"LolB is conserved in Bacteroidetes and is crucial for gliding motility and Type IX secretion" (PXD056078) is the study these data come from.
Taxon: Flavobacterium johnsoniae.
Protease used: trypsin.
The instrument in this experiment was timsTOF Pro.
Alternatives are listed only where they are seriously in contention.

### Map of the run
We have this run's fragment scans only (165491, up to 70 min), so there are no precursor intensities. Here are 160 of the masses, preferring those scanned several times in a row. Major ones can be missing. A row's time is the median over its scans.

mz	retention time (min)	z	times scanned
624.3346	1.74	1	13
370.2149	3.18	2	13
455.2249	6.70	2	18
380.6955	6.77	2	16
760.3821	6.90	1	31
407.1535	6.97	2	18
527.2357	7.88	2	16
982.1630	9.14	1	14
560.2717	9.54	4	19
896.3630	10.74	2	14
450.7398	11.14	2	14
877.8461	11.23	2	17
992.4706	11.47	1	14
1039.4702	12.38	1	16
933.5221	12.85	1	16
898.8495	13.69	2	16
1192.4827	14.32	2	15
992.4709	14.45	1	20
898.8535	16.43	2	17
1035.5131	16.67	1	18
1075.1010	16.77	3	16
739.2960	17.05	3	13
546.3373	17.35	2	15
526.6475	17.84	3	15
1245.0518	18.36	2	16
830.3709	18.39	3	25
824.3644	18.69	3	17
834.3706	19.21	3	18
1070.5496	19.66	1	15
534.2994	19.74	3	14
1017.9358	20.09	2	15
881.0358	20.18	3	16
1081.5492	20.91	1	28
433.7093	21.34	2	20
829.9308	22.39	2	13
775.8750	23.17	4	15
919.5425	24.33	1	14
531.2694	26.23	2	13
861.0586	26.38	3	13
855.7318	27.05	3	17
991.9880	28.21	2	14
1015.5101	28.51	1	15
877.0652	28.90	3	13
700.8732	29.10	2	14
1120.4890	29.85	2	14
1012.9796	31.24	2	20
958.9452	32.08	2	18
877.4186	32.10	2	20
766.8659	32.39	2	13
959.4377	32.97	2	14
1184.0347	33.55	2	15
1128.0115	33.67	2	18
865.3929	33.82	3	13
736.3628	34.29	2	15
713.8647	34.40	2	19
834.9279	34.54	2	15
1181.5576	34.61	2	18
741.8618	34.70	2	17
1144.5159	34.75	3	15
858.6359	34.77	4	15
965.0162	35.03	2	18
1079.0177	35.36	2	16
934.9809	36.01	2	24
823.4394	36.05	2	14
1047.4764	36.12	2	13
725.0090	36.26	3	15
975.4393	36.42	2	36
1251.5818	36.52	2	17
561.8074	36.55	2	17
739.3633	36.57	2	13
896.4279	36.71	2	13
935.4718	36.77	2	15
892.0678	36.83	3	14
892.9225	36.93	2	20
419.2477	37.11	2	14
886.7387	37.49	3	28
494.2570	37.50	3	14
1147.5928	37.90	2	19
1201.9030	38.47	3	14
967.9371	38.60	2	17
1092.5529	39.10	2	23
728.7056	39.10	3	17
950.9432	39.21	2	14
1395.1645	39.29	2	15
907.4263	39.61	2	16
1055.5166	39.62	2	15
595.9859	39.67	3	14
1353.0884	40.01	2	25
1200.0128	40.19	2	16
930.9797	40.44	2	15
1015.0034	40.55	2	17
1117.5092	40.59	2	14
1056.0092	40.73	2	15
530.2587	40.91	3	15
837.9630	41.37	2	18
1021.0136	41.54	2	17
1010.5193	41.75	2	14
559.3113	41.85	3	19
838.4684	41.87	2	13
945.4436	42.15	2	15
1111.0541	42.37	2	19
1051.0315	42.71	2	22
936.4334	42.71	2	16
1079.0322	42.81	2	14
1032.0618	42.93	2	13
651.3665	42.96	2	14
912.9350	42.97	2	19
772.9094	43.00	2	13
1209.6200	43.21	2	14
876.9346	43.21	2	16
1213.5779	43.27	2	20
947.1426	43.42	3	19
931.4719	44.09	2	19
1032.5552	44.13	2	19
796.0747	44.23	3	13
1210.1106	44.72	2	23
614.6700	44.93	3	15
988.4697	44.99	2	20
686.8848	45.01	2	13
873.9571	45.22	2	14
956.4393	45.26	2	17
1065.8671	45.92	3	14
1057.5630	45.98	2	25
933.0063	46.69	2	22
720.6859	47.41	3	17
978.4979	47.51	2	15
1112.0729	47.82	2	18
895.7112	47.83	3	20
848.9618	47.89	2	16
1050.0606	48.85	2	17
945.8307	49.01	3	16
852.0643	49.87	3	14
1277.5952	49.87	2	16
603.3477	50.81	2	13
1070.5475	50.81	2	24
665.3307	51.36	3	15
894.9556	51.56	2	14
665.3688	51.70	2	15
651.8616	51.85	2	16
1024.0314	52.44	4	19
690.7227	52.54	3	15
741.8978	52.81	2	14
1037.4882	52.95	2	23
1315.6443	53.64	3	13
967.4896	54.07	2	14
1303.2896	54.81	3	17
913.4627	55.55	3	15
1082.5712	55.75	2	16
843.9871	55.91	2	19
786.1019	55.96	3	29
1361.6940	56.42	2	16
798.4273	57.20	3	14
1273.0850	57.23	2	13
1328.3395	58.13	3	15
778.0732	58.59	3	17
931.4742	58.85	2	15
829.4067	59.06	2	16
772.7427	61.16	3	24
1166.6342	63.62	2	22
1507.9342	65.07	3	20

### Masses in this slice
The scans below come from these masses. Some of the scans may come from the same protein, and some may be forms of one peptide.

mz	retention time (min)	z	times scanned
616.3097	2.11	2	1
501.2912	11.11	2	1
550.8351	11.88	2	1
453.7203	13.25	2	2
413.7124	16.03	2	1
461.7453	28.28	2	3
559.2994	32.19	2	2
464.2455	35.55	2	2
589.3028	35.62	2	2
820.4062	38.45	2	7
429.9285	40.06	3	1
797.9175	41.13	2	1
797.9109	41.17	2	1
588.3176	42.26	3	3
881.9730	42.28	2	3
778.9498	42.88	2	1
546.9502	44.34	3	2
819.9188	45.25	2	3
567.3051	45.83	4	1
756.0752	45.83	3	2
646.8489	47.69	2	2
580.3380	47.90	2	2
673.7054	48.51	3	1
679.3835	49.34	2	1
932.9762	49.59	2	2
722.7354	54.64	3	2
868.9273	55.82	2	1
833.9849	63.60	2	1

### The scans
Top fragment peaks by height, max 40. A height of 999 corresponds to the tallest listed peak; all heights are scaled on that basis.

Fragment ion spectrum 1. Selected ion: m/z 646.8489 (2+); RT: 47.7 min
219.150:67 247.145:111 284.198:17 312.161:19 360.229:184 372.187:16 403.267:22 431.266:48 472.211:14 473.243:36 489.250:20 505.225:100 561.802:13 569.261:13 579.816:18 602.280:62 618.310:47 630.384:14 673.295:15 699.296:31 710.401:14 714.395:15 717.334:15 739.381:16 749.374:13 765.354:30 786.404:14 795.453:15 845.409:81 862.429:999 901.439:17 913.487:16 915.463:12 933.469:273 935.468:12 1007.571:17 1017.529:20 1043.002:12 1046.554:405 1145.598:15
Suggested sequence: FVLAPFIDENK
How sure: very high
Competing matches: none in contention
Fragment annotation: 505.225 -> y4, 618.310 -> y5, 862.429 -> y7, 933.469 -> y8, 1046.554 -> y9, 247.145 -> b2, 360.229 -> b3, 431.266 -> b4, 372.187 -> y3-H2O, 845.409 -> y7-NH3, 915.463 -> y8-H2O, 219.150 -> a2, 284.198 -> internal VLA, 473.243 -> internal PFID, 602.280 -> internal PFIDE

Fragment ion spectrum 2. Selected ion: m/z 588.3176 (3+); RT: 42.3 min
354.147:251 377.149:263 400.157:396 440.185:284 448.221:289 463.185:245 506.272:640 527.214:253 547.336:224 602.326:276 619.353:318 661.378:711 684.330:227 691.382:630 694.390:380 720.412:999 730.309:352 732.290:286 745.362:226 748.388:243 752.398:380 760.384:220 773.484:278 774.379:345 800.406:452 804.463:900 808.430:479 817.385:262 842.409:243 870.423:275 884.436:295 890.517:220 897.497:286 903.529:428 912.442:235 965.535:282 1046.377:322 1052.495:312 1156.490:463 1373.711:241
Suggested sequence: FGEEGNLIVIGFKDPK
How sure: high
Competing matches: none in contention
Fragment annotation: 691.382 -> y6, 804.463 -> y7, 903.529 -> y8, 808.430 -> y15++, 463.185 -> b4, 760.384 -> b14++, 730.309 -> b7-NH3, 842.409 -> b8-H2O, 800.406 -> b15-NH3++, 448.221 -> internal GFKD

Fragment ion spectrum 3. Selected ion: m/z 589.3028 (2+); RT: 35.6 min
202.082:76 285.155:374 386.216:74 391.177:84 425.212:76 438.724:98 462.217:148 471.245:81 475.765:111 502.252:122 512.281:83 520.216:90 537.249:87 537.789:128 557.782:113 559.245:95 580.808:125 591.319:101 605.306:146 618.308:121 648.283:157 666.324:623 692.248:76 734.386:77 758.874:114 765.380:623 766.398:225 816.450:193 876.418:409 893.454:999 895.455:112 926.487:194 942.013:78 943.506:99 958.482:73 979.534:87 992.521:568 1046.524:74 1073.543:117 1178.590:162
Suggested sequence: NAVQVGFWEK
How sure: high
Competing matches: none in contention
Fragment annotation: 666.324 -> y5, 893.454 -> y7, 992.521 -> y8, 285.155 -> b3, 512.281 -> b5, 876.418 -> y7-NH3, 1046.524 -> y9-NH3, 391.177 -> internal GFW, 520.216 -> internal GFWE

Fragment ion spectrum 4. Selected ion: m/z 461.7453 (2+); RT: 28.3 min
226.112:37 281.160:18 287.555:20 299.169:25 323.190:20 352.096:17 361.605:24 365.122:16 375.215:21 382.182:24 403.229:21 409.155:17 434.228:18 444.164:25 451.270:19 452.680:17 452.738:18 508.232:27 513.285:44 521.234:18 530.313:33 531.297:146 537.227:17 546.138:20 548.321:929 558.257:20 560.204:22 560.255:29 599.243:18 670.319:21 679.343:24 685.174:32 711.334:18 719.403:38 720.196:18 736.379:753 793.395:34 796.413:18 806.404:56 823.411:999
Suggested sequence: VSGMPYIR
How sure: very high
Competing matches: none in contention
Fragment annotation: 451.270 -> y3, 548.321 -> y4, 736.379 -> y6, 823.411 -> y7, 531.297 -> y4-NH3, 452.738 -> precursor-H2O++

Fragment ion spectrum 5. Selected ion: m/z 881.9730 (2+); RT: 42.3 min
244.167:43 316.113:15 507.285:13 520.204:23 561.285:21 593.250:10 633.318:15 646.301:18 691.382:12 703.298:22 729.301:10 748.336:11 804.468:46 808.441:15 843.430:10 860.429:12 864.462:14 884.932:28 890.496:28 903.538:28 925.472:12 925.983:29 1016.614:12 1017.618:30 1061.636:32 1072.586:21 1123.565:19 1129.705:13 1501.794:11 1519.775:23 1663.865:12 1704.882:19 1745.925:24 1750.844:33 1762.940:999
The same neutral mass as scan 2, in a different charge state and at about the same time. The peaks in common include scan 2's y6, y7, y8 and y15++.
Suggested sequence: FGEEGNLIVIGFKDPK
How sure: very high
Competing matches: none in contention
Fragment annotation: 244.167 -> y2, 691.382 -> y6, 804.468 -> y7, 903.538 -> y8, 1016.614 -> y9, 1129.705 -> y10, 808.441 -> y15++, 520.204 -> b5, 860.429 -> b8, 1072.586 -> b10, 1519.775 -> b14, 1501.794 -> b14-H2O, 1762.940 -> precursor

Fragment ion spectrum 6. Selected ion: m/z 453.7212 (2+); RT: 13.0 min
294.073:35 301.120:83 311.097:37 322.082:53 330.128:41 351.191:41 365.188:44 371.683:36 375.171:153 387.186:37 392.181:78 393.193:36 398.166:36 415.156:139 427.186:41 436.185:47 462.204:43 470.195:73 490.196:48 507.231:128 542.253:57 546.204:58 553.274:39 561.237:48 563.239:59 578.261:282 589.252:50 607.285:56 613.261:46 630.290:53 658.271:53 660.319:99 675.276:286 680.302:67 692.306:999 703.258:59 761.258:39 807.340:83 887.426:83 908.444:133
Suggested sequence: TINADNMK
How sure: high
Competing matches: none in contention
Fragment annotation: 507.231 -> y4, 578.261 -> y5, 692.306 -> y6, 375.171 -> y3-NH3, 490.196 -> y4-NH3, 561.237 -> y5-NH3, 675.276 -> y6-NH3, 415.156 -> internal NADN

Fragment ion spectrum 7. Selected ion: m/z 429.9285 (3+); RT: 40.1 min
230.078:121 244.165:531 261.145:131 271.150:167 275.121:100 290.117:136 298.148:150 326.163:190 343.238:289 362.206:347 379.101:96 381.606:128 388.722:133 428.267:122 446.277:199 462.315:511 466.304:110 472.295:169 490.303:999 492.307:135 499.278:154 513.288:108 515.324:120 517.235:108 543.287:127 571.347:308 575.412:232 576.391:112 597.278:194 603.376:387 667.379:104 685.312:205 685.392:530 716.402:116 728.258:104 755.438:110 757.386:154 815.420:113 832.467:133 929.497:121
Suggested sequence: KTFILNDLVPK
How sure: very high
Competing matches: none in contention
Fragment annotation: 244.165 -> y2, 343.238 -> y3, 571.347 -> y5, 685.392 -> y6, 490.303 -> b4, 603.376 -> b5, 832.467 -> b7, 667.379 -> y6-H2O, 472.295 -> b4-H2O, 815.420 -> b7-NH3, 230.078 -> internal ND, 362.206 -> internal TFI

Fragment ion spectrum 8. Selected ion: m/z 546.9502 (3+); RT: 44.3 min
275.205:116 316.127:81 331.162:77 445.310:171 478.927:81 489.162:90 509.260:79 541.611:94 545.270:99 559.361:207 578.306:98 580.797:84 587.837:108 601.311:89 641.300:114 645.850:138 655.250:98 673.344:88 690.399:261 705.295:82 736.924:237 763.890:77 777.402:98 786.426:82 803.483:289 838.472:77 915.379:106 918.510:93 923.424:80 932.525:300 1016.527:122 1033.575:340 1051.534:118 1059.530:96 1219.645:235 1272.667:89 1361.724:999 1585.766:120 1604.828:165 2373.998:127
Suggested sequence: NYAAWTELMNGLKK
How sure: very high
Competing matches: none in contention
Fragment annotation: 275.205 -> y2, 445.310 -> y4, 559.361 -> y5, 690.399 -> y6, 803.483 -> y7, 932.525 -> y8, 1033.575 -> y9, 1219.645 -> y10, 645.850 -> y11++, 1361.724 -> y12, 1272.667 -> y11-H2O

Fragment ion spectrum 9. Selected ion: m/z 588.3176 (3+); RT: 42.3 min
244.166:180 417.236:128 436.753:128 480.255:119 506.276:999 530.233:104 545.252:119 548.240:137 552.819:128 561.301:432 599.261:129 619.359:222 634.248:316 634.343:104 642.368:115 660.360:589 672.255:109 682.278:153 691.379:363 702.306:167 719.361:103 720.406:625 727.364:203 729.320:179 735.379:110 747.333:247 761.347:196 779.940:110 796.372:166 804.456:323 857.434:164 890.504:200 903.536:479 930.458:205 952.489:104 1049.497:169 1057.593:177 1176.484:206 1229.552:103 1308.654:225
The same precursor as scan 2 and at about the same time. The peaks in common include scan 2's y6, y7 and y8.
Suggested sequence: FGEEGNLIVIGFKDPK
How sure: high
Competing matches: none in contention
Fragment annotation: 244.166 -> y2, 691.379 -> y6, 804.456 -> y7, 903.536 -> y8, 634.248 -> b6, 747.333 -> b7, 642.368 -> y12-NH3++, 729.320 -> b7-H2O

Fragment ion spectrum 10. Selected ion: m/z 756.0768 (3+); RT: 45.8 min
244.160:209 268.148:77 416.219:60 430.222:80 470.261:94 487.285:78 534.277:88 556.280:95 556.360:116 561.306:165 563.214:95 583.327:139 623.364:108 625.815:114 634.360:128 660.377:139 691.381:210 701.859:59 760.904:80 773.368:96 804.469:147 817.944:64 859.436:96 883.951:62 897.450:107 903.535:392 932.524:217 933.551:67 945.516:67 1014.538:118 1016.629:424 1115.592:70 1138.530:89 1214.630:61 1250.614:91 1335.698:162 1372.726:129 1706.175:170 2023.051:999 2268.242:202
Compared with scan 5, this peptide measures about 503.28 Da heavier. Shared peaks include scan 5's y6, y7, y8 and y9. Moved by the same mass: scan 5's b14 to 2023.051 (b18 here).
Suggested sequence: FLDKFGEEGNLIVIGFKDPK
How sure: high
Competing matches: none in contention
Fragment annotation: 487.285 -> y4, 634.360 -> y5, 691.381 -> y6, 804.469 -> y7, 903.535 -> y8, 1016.629 -> y9, 1250.614 -> b11, 625.815 -> b11++, 2023.051 -> b18, 470.261 -> y4-NH3, 556.360 -> y10-H2O++, 945.516 -> b17-H2O++

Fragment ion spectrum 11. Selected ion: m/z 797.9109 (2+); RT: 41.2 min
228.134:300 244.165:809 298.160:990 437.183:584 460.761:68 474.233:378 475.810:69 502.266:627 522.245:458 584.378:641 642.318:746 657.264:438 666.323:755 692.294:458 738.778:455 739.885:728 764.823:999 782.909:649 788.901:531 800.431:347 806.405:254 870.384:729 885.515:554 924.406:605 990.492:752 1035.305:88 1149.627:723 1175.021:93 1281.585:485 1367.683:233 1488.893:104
Suggested sequence: NLSMTYTEANLLPK
How sure: high
Competing matches: none in contention
Fragment annotation: 244.165 -> y2, 584.378 -> y5, 885.515 -> y8, 1149.627 -> y10, 1367.683 -> y12, 228.134 -> b2, 692.294 -> b6-H2O, 788.901 -> precursor-H2O++

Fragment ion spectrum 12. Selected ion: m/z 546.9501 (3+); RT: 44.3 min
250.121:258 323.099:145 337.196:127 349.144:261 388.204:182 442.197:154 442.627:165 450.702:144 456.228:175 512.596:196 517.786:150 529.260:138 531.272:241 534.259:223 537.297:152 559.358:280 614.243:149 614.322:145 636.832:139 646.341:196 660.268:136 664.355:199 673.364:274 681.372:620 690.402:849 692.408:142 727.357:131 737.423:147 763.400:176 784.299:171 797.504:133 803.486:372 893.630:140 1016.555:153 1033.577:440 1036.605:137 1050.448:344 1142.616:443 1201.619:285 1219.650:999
The same precursor as scan 8 and at about the same time. Recurring here: scan 8's y5, y6, y7, y9 and y10.
Suggested sequence: NYAAWTELMNGLKK
How sure: very high
Competing matches: none in contention
Fragment annotation: 559.358 -> y5, 690.402 -> y6, 803.486 -> y7, 1033.577 -> y9, 1219.650 -> y10, 681.372 -> y12++, 673.364 -> y6-NH3, 337.196 -> y6-NH3++, 1016.555 -> y9-NH3, 250.121 -> a2

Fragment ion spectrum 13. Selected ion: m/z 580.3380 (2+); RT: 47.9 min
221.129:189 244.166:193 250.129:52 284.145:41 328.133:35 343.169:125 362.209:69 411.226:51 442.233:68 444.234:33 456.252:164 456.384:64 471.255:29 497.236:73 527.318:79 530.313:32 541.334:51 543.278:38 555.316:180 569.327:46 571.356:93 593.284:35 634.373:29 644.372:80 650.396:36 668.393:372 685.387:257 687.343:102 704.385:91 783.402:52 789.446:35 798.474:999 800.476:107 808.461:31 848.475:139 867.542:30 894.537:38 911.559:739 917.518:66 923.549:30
Compared with scan 7, this peptide measures about 128.10 Da lighter. Recurring here: scan 7's y2 and y6. Moved by the same mass: scan 7's b4 to 362.209 (b3 here).
Suggested sequence: TFILNDLVPK
How sure: very high
Competing matches: none in contention
Fragment annotation: 244.166 -> y2, 685.387 -> y6, 798.474 -> y7, 911.559 -> y8, 362.209 -> b3, 894.537 -> y8-NH3, 687.343 -> b6-NH3, 221.129 -> a2, 442.233 -> internal NDLV

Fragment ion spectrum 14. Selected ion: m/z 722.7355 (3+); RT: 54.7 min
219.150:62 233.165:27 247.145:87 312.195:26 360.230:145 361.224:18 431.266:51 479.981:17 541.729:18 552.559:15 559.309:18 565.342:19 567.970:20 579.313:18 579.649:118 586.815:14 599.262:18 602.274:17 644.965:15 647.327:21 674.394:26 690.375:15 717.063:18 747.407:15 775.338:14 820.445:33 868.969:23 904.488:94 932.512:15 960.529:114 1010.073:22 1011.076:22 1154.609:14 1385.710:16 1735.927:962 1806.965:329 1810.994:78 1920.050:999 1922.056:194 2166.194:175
Compared with scan 1, the neutral mass is about 873.50 Da heavier. Recurring here: that scan's b2, b3 and b4. Moved by the same mass: that scan's y7 to 1735.927 (y15 here), y8 to 1806.965 (y16 here), y9 to 1920.050 (y17 here).
Suggested sequence: FVLAPFIDENKVLDAAYLK
How sure: high
Competing matches: none in contention
Fragment annotation: 1735.927 -> y15, 1806.965 -> y16, 1920.050 -> y17, 960.529 -> y17++, 1010.073 -> y18++, 247.145 -> b2, 360.230 -> b3, 431.266 -> b4, 219.150 -> a2, 717.063 -> precursor-NH3+++, 2166.194 -> precursor

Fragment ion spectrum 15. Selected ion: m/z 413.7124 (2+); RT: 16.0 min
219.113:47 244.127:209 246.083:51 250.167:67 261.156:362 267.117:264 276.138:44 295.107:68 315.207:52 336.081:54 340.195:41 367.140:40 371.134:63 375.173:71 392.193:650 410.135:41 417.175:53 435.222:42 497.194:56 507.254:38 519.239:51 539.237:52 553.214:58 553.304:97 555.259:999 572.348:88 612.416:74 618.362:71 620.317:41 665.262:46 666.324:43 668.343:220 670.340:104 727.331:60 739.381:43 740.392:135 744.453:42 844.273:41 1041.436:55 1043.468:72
Suggested sequence: SAIYMNK
How sure: very high
Competing matches: none in contention
Fragment annotation: 261.156 -> y2, 392.193 -> y3, 555.259 -> y4, 668.343 -> y5, 739.381 -> y6, 435.222 -> b4, 244.127 -> y2-NH3, 375.173 -> y3-NH3

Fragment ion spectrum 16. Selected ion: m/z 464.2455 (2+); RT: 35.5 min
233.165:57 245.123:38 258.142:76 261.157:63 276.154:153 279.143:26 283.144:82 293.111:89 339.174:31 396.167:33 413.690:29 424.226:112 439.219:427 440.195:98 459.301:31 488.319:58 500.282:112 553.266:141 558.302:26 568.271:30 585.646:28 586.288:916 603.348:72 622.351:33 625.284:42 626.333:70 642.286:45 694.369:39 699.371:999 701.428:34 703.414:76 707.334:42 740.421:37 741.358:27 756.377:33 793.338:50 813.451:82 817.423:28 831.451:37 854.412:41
Suggested sequence: DILFYEK
How sure: very high
Competing matches: none in contention
Fragment annotation: 276.154 -> y2, 439.219 -> y3, 586.288 -> y4, 699.371 -> y5, 258.142 -> y2-H2O, 568.271 -> y4-H2O, 293.111 -> internal YE, 424.226 -> internal LFY, 553.266 -> internal LFYE

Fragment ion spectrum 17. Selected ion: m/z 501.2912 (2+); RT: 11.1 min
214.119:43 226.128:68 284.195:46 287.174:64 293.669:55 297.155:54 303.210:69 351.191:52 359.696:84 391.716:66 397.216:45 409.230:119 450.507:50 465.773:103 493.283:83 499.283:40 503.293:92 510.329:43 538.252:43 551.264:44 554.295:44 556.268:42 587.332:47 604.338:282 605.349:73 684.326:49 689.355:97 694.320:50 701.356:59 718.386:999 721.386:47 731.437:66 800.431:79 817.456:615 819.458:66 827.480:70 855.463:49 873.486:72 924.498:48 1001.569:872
Suggested sequence: ALVNTAERK
How sure: very high
Competing matches: none in contention
Fragment annotation: 303.210 -> y2, 503.293 -> y4, 604.338 -> y5, 718.386 -> y6, 359.696 -> y6++, 817.456 -> y7, 409.230 -> y7++, 465.773 -> y8++, 284.195 -> b3, 499.283 -> b5, 855.463 -> b8, 293.669 -> y5-H2O++, 701.356 -> y6-NH3, 800.431 -> y7-NH3, 1001.569 -> precursor, 214.119 -> internal VN

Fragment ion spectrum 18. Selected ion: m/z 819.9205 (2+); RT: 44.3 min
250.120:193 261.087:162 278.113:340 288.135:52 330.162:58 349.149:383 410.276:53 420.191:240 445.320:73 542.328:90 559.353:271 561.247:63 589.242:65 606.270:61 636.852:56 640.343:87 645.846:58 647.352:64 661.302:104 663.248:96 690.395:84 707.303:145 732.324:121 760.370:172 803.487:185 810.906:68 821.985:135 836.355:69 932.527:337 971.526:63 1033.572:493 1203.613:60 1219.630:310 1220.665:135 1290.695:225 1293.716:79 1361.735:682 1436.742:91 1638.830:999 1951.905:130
The same neutral mass as scan 12, at another charge and at about the same time. The peaks in common include that scan's y5, y6, y7, y9 and y10.
Suggested sequence: NYAAWTELMNGLKK
How sure: very high
Competing matches: none in contention
Fragment annotation: 445.320 -> y4, 559.353 -> y5, 690.395 -> y6, 803.487 -> y7, 932.527 -> y8, 1033.572 -> y9, 1219.630 -> y10, 1290.695 -> y11, 645.846 -> y11++, 1361.735 -> y12, 278.113 -> b2, 349.149 -> b3, 420.191 -> b4, 606.270 -> b5, 707.303 -> b6, 836.355 -> b7, 542.328 -> y5-NH3, 636.852 -> y11-H2O++, 261.087 -> b2-NH3, 589.242 -> b5-NH3, 250.120 -> a2, 810.906 -> precursor-H2O++, 1638.830 -> precursor, 288.135 -> internal WT

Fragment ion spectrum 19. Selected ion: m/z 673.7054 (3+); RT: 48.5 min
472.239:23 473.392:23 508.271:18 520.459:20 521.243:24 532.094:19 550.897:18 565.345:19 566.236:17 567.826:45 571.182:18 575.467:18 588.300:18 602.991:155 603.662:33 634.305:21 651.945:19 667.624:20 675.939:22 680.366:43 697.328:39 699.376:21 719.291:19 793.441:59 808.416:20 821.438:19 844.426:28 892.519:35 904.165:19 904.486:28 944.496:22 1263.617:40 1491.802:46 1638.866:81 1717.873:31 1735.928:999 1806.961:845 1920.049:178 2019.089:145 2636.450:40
Against scan 14, this peptide measures about 147.09 Da lighter. Shared peaks include that scan's y15, y16 and y17.
Suggested sequence: VLAPFIDENKVLDAAYLK
How sure: very high
Competing matches: none in contention
Fragment annotation: 565.345 -> y5, 680.366 -> y6, 793.441 -> y7, 892.519 -> y8, 567.826 -> y10++, 1491.802 -> y13, 1638.866 -> y14, 1735.928 -> y15, 1806.961 -> y16, 602.991 -> y16+++, 1920.049 -> y17

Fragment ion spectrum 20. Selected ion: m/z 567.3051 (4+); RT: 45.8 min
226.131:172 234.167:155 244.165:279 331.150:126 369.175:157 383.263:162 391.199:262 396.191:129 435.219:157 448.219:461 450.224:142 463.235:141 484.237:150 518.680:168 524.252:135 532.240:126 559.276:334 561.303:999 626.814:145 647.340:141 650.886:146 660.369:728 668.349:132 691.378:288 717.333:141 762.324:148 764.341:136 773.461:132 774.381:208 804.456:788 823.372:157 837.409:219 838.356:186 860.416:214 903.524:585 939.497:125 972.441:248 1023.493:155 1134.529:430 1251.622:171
The same neutral mass as scan 10, at another charge and at about the same time. Shared peaks include that scan's y6, y7 and y8.
Suggested sequence: FLDKFGEEGNLIVIGFKDPK
How sure: high
Competing matches: none in contention
Fragment annotation: 244.165 -> y2, 691.378 -> y6, 804.456 -> y7, 903.524 -> y8, 650.886 -> y12++, 837.409 -> b7, 1023.493 -> b9, 383.263 -> internal IVIG, 391.199 -> internal DKF, 448.219 -> internal DKFG

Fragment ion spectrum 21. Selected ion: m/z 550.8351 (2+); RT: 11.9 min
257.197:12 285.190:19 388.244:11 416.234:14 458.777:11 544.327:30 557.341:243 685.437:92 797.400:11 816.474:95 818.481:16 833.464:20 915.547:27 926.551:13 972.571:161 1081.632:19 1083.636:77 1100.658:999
Suggested sequence: KGVMKPATIR
How sure: very high
Competing matches: none in contention
Fragment annotation: 557.341 -> y5, 685.437 -> y6, 816.474 -> y7, 915.547 -> y8, 972.571 -> y9, 285.190 -> b3, 416.234 -> b4, 544.327 -> b5, 926.551 -> b9, 257.197 -> a3, 1100.658 -> precursor

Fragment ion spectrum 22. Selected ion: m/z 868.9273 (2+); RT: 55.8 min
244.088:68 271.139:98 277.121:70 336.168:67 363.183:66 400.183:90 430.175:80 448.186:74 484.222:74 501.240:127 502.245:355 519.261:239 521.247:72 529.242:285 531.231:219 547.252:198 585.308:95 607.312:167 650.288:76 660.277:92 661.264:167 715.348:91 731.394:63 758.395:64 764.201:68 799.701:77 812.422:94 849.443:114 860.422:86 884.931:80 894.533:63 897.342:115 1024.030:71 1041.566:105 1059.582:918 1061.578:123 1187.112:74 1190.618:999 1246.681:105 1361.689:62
Suggested sequence: EFNGVMPLEIMIDTK
How sure: very high
Competing matches: none in contention
Fragment annotation: 363.183 -> y3, 607.312 -> y5, 849.443 -> y7, 1059.582 -> y9, 1190.618 -> y10, 277.121 -> b2, 448.186 -> b4, 547.252 -> b5, 1041.566 -> y9-H2O, 430.175 -> b4-H2O, 529.242 -> b5-H2O, 660.277 -> b6-H2O, 661.264 -> b6-NH3, 519.261 -> a5, 860.422 -> precursor-NH3++, 271.139 -> internal NGV

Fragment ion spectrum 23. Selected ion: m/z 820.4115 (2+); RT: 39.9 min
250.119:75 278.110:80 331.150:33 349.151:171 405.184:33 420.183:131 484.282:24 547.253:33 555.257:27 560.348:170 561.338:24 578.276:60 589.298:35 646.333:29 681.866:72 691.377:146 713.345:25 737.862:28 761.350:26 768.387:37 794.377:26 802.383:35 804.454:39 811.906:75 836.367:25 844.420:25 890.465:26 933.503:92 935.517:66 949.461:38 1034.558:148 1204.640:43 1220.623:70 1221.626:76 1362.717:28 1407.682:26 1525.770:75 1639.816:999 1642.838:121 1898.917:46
Compared with scan 8, the neutral mass is about 0.98 Da heavier. Moved by the same mass: that scan's y5 to 560.348, y6 to 691.377, y7 to 804.454, y8 to 933.503, y9 to 1034.558.
Suggested sequence: NYAAWTELMN[+0.9840]GLKK
How sure: high
Competing matches: none in contention
Fragment annotation: 560.348 -> y5, 691.377 -> y6, 804.454 -> y7, 933.503 -> y8, 1034.558 -> y9, 1220.623 -> y10, 646.333 -> y11++, 1362.717 -> y12, 681.866 -> y12++, 1525.770 -> y13, 278.110 -> b2, 349.151 -> b3, 420.183 -> b4, 836.367 -> b7, 250.119 -> a2, 811.906 -> precursor-NH3++, 1639.816 -> precursor, 1221.626 -> y10 M+1

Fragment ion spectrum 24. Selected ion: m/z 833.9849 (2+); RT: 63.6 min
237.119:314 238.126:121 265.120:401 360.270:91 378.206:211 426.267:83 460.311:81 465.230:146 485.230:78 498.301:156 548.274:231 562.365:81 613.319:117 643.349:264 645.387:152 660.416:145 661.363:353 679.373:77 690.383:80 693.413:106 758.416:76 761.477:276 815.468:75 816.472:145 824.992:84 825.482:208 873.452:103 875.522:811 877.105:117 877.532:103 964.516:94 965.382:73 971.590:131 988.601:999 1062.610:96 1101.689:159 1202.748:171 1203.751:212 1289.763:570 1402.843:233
Suggested sequence: TYISTLLNTVTTIVK
How sure: very high
Competing matches: none in contention
Fragment annotation: 460.311 -> y4, 660.416 -> y6, 761.477 -> y7, 875.522 -> y8, 988.601 -> y9, 1101.689 -> y10, 1202.748 -> y11, 1289.763 -> y12, 645.387 -> y12++, 1402.843 -> y13, 265.120 -> b2, 378.206 -> b3, 465.230 -> b4, 679.373 -> b6, 971.590 -> y9-NH3, 693.413 -> y13-NH3++, 548.274 -> b5-H2O, 661.363 -> b6-H2O, 237.119 -> a2, 824.992 -> precursor-H2O++, 825.482 -> precursor-NH3++, 1203.751 -> y11 M+1

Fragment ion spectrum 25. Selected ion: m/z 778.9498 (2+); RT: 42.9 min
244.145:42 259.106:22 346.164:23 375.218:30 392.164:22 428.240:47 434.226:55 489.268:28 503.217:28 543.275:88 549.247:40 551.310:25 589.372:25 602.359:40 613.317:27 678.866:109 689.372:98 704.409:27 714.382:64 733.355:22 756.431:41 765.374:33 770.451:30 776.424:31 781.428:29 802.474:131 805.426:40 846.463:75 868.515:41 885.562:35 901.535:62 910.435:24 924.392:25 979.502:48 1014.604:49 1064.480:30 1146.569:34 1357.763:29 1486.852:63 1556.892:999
Suggested sequence: AKEVDLVISLNDLK
How sure: very high
Competing matches: none in contention
Fragment annotation: 375.218 -> y3, 489.268 -> y4, 602.359 -> y5, 689.372 -> y6, 802.474 -> y7, 901.535 -> y8, 1014.604 -> y9, 1357.763 -> y12, 543.275 -> b5, 868.515 -> b8, 1556.892 -> precursor

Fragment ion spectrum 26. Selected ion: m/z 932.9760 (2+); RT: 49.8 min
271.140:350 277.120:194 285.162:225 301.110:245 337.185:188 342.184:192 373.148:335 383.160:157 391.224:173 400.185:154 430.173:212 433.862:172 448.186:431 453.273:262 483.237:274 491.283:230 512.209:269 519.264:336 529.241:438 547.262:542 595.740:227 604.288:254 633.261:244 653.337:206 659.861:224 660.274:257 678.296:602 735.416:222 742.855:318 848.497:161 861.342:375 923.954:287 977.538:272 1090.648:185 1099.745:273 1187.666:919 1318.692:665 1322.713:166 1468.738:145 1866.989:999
Compared with scan 22, the neutral mass is about 128.10 Da heavier. Recurring here: that scan's b2, b4 and b5. Moved by the same mass: that scan's y3 to 491.283 (y4 here), y5 to 735.416 (y6 here), y7 to 977.538 (y8 here), y9 to 1187.666 (y10 here), y10 to 1318.692 (y11 here).
Suggested sequence: EFNGVMPLEIMIDTKK
How sure: very high
Competing matches: none in contention
Fragment annotation: 491.283 -> y4, 735.416 -> y6, 848.497 -> y7, 977.538 -> y8, 1187.666 -> y10, 1318.692 -> y11, 659.861 -> y11++, 277.120 -> b2, 448.186 -> b4, 547.262 -> b5, 678.296 -> b6, 373.148 -> b3-H2O, 430.173 -> b4-H2O, 529.241 -> b5-H2O, 660.274 -> b6-H2O, 271.140 -> internal NGV, 342.184 -> internal MPL, 453.273 -> internal PLEI

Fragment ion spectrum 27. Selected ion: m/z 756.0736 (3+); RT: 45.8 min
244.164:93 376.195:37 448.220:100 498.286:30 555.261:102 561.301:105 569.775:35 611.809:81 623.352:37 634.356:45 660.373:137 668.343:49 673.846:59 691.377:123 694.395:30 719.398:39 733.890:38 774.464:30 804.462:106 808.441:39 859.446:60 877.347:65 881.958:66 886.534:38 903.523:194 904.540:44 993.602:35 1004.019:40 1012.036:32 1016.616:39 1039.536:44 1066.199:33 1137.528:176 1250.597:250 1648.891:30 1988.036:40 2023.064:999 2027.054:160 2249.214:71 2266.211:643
The same neutral mass as scan 20, at another charge and at about the same time. Shared peaks include that scan's y2, y6, y7 and y8.
Suggested sequence: FLDKFGEEGNLIVIGFKDPK
How sure: high
Competing matches: none in contention
Fragment annotation: 244.164 -> y2, 634.356 -> y5, 691.377 -> y6, 804.462 -> y7, 903.523 -> y8, 1016.616 -> y9, 808.441 -> y15++, 881.958 -> y16++, 1137.528 -> b10, 1250.597 -> b11, 2023.064 -> b18, 1012.036 -> b18++, 1988.036 -> y18-H2O, 673.846 -> b12-NH3++, 2266.211 -> precursor, 448.220 -> internal DKFG

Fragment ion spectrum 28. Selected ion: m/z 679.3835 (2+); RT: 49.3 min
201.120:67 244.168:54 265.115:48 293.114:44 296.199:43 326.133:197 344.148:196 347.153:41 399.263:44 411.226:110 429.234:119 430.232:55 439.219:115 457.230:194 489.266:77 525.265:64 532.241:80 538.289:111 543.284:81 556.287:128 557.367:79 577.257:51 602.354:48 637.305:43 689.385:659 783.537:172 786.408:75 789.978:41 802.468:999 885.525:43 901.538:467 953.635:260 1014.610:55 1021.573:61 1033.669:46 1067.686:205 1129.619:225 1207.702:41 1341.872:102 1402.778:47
Relative to scan 25, the neutral mass is about 199.13 Da lighter. The peaks in common include scan 25's y4, y5, y6, y7, y8 and y9. Shifted by that mass: scan 25's b5 to 344.148 (b3 here).
Suggested sequence: EVDLVISLNDLK
How sure: very high
Competing matches: none in contention
Fragment annotation: 489.266 -> y4, 602.354 -> y5, 689.385 -> y6, 802.468 -> y7, 901.538 -> y8, 1014.610 -> y9, 344.148 -> b3, 457.230 -> b4, 556.287 -> b5, 326.133 -> b3-H2O, 439.219 -> b4-H2O, 538.289 -> b5-H2O, 201.120 -> a2, 429.234 -> a4

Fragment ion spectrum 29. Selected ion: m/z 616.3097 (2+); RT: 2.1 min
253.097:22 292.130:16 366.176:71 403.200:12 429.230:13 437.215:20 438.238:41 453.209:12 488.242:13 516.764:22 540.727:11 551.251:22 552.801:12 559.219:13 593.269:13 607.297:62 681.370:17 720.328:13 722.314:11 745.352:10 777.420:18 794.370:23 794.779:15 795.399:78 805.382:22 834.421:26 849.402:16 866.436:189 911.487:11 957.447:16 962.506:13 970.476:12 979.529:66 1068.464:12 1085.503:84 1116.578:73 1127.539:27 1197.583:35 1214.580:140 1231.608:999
Suggested sequence: DHIANKDYQK
How sure: very high
Competing matches: none in contention
Fragment annotation: 438.238 -> y3, 681.370 -> y5, 795.399 -> y6, 866.436 -> y7, 979.529 -> y8, 1116.578 -> y9, 253.097 -> b2, 366.176 -> b3, 437.215 -> b4, 551.251 -> b5, 794.370 -> b7, 957.447 -> b8, 1085.503 -> b9, 849.402 -> y7-NH3, 962.506 -> y8-NH3, 1068.464 -> b9-NH3, 607.297 -> precursor-H2O++, 1231.608 -> precursor

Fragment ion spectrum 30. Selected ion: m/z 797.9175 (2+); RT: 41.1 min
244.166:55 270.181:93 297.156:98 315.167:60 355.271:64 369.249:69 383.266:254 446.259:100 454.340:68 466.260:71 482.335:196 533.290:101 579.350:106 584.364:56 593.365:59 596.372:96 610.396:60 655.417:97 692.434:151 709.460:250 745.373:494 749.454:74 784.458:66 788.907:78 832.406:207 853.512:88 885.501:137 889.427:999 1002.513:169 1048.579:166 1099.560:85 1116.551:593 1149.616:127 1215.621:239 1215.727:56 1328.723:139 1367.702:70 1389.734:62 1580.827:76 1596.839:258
Same precursor as scan 11 and at about the same time. The peaks in common include scan 11's y2, y8, y10 and y12.
Suggested sequence: NLSMTYTEANLLPK
How sure: very high
Competing matches: none in contention
Fragment annotation: 244.166 -> y2, 655.417 -> y6, 784.458 -> y7, 885.501 -> y8, 1048.579 -> y9, 1149.616 -> y10, 1367.702 -> y12, 315.167 -> b3, 297.156 -> b3-H2O, 788.907 -> precursor-H2O++

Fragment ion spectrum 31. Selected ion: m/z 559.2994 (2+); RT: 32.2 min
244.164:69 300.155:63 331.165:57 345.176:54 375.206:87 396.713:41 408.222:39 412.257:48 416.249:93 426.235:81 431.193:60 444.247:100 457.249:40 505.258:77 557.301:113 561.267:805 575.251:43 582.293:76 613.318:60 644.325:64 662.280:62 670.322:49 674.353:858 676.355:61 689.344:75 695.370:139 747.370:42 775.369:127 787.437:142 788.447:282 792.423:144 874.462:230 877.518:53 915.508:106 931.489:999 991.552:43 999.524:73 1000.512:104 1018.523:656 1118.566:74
Suggested sequence: VSGSLIGEMPK
How sure: very high
Competing matches: none in contention
Fragment annotation: 244.164 -> y2, 375.206 -> y3, 561.267 -> y5, 674.353 -> y6, 787.437 -> y7, 874.462 -> y8, 931.489 -> y9, 1018.523 -> y10, 331.165 -> b4, 444.247 -> b5, 457.249 -> y9-H2O++, 1000.512 -> y10-H2O, 426.235 -> b5-H2O, 416.249 -> a5, 300.155 -> internal IGE, 345.176 -> internal SGSL, 431.193 -> internal IGEM

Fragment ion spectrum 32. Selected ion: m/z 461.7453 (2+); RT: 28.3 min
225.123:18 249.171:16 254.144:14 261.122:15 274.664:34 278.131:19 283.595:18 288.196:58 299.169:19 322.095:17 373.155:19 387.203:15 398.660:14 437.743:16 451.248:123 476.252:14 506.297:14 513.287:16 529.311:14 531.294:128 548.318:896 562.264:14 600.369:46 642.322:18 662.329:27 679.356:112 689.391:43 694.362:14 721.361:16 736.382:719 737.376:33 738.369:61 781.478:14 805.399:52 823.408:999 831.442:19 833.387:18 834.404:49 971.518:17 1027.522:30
The same precursor as scan 4 and at about the same time. The peaks in common include that scan's y4, y6 and y7.
Suggested sequence: VSGMPYIR
How sure: very high
Competing matches: none in contention
Fragment annotation: 548.318 -> y4, 274.664 -> y4++, 679.356 -> y5, 736.382 -> y6, 823.408 -> y7, 531.294 -> y4-NH3, 662.329 -> y5-NH3, 805.399 -> y7-H2O, 261.122 -> internal PY, 373.155 -> internal SGMP

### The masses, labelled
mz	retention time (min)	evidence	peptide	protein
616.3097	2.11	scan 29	DHIANKDYQK	Exporter of the RND superfamily-like protein (A5FME4)
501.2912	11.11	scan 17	ALVNTAERK	Exporter of the RND superfamily-like protein (A5FME4)
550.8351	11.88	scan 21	KGVMKPATIR	Exporter of the RND superfamily-like protein (A5FME4)
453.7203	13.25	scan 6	TINADNMK	Exporter of the RND superfamily-like protein (A5FME4)
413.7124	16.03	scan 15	SAIYMNK	Exporter of the RND superfamily-like protein (A5FME4)
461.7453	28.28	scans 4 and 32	VSGMPYIR	Exporter of the RND superfamily-like protein (A5FME4)
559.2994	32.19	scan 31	VSGSLIGEMPK	Exporter of the RND superfamily-like protein (A5FME4)
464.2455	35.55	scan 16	DILFYEK	Exporter of the RND superfamily-like protein (A5FME4)
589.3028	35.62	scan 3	NAVQVGFWEK	Exporter of the RND superfamily-like protein (A5FME4)
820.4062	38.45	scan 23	NYAAWTELMN[+0.9840]GLKK	Exporter of the RND superfamily-like protein (A5FME4)
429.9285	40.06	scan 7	KTFILNDLVPK	Exporter of the RND superfamily-like protein (A5FME4)
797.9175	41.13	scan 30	NLSMTYTEANLLPK	Exporter of the RND superfamily-like protein (A5FME4)
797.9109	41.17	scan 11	NLSMTYTEANLLPK	Exporter of the RND superfamily-like protein (A5FME4)
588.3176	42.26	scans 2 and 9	FGEEGNLIVIGFKDPK	Exporter of the RND superfamily-like protein (A5FME4)
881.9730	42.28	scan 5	FGEEGNLIVIGFKDPK	Exporter of the RND superfamily-like protein (A5FME4)
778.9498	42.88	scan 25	AKEVDLVISLNDLK	Exporter of the RND superfamily-like protein (A5FME4)
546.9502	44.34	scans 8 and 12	NYAAWTELMNGLKK	Exporter of the RND superfamily-like protein (A5FME4)
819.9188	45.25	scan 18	NYAAWTELMNGLKK	Exporter of the RND superfamily-like protein (A5FME4)
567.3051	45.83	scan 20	FLDKFGEEGNLIVIGFKDPK	Exporter of the RND superfamily-like protein (A5FME4)
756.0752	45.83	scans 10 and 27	FLDKFGEEGNLIVIGFKDPK	Exporter of the RND superfamily-like protein (A5FME4)
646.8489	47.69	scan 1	FVLAPFIDENK	Exporter of the RND superfamily-like protein (A5FME4)
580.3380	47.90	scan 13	TFILNDLVPK	Exporter of the RND superfamily-like protein (A5FME4)
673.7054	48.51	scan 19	VLAPFIDENKVLDAAYLK	Exporter of the RND superfamily-like protein (A5FME4)
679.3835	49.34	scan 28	EVDLVISLNDLK	Exporter of the RND superfamily-like protein (A5FME4)
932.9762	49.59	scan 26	EFNGVMPLEIMIDTKK	Exporter of the RND superfamily-like protein (A5FME4)
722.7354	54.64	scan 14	FVLAPFIDENKVLDAAYLK	Exporter of the RND superfamily-like protein (A5FME4)
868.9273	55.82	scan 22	EFNGVMPLEIMIDTK	Exporter of the RND superfamily-like protein (A5FME4)
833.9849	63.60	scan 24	TYISTLLNTVTTIVK	Exporter of the RND superfamily-like protein (A5FME4)

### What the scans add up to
- Scans 1, 2, 3, 4, 5, 6, 7, 8, 9, 10, 11, 12, 13, 14, 15, 16, 17, 18, 19, 20, 21, 22, 23, 24, 25, 26, 27, 28, 29, 30, 31 and 32: 23 peptides of Exporter of the RND superfamily-like protein (Fjoh_0581, A5FME4). These scans cover residues 3-12, 41-84, 90-117, 128-146, 173-198, 212-227, 396-410, 436-446, 453-475 and 477-486 of its 788 residues.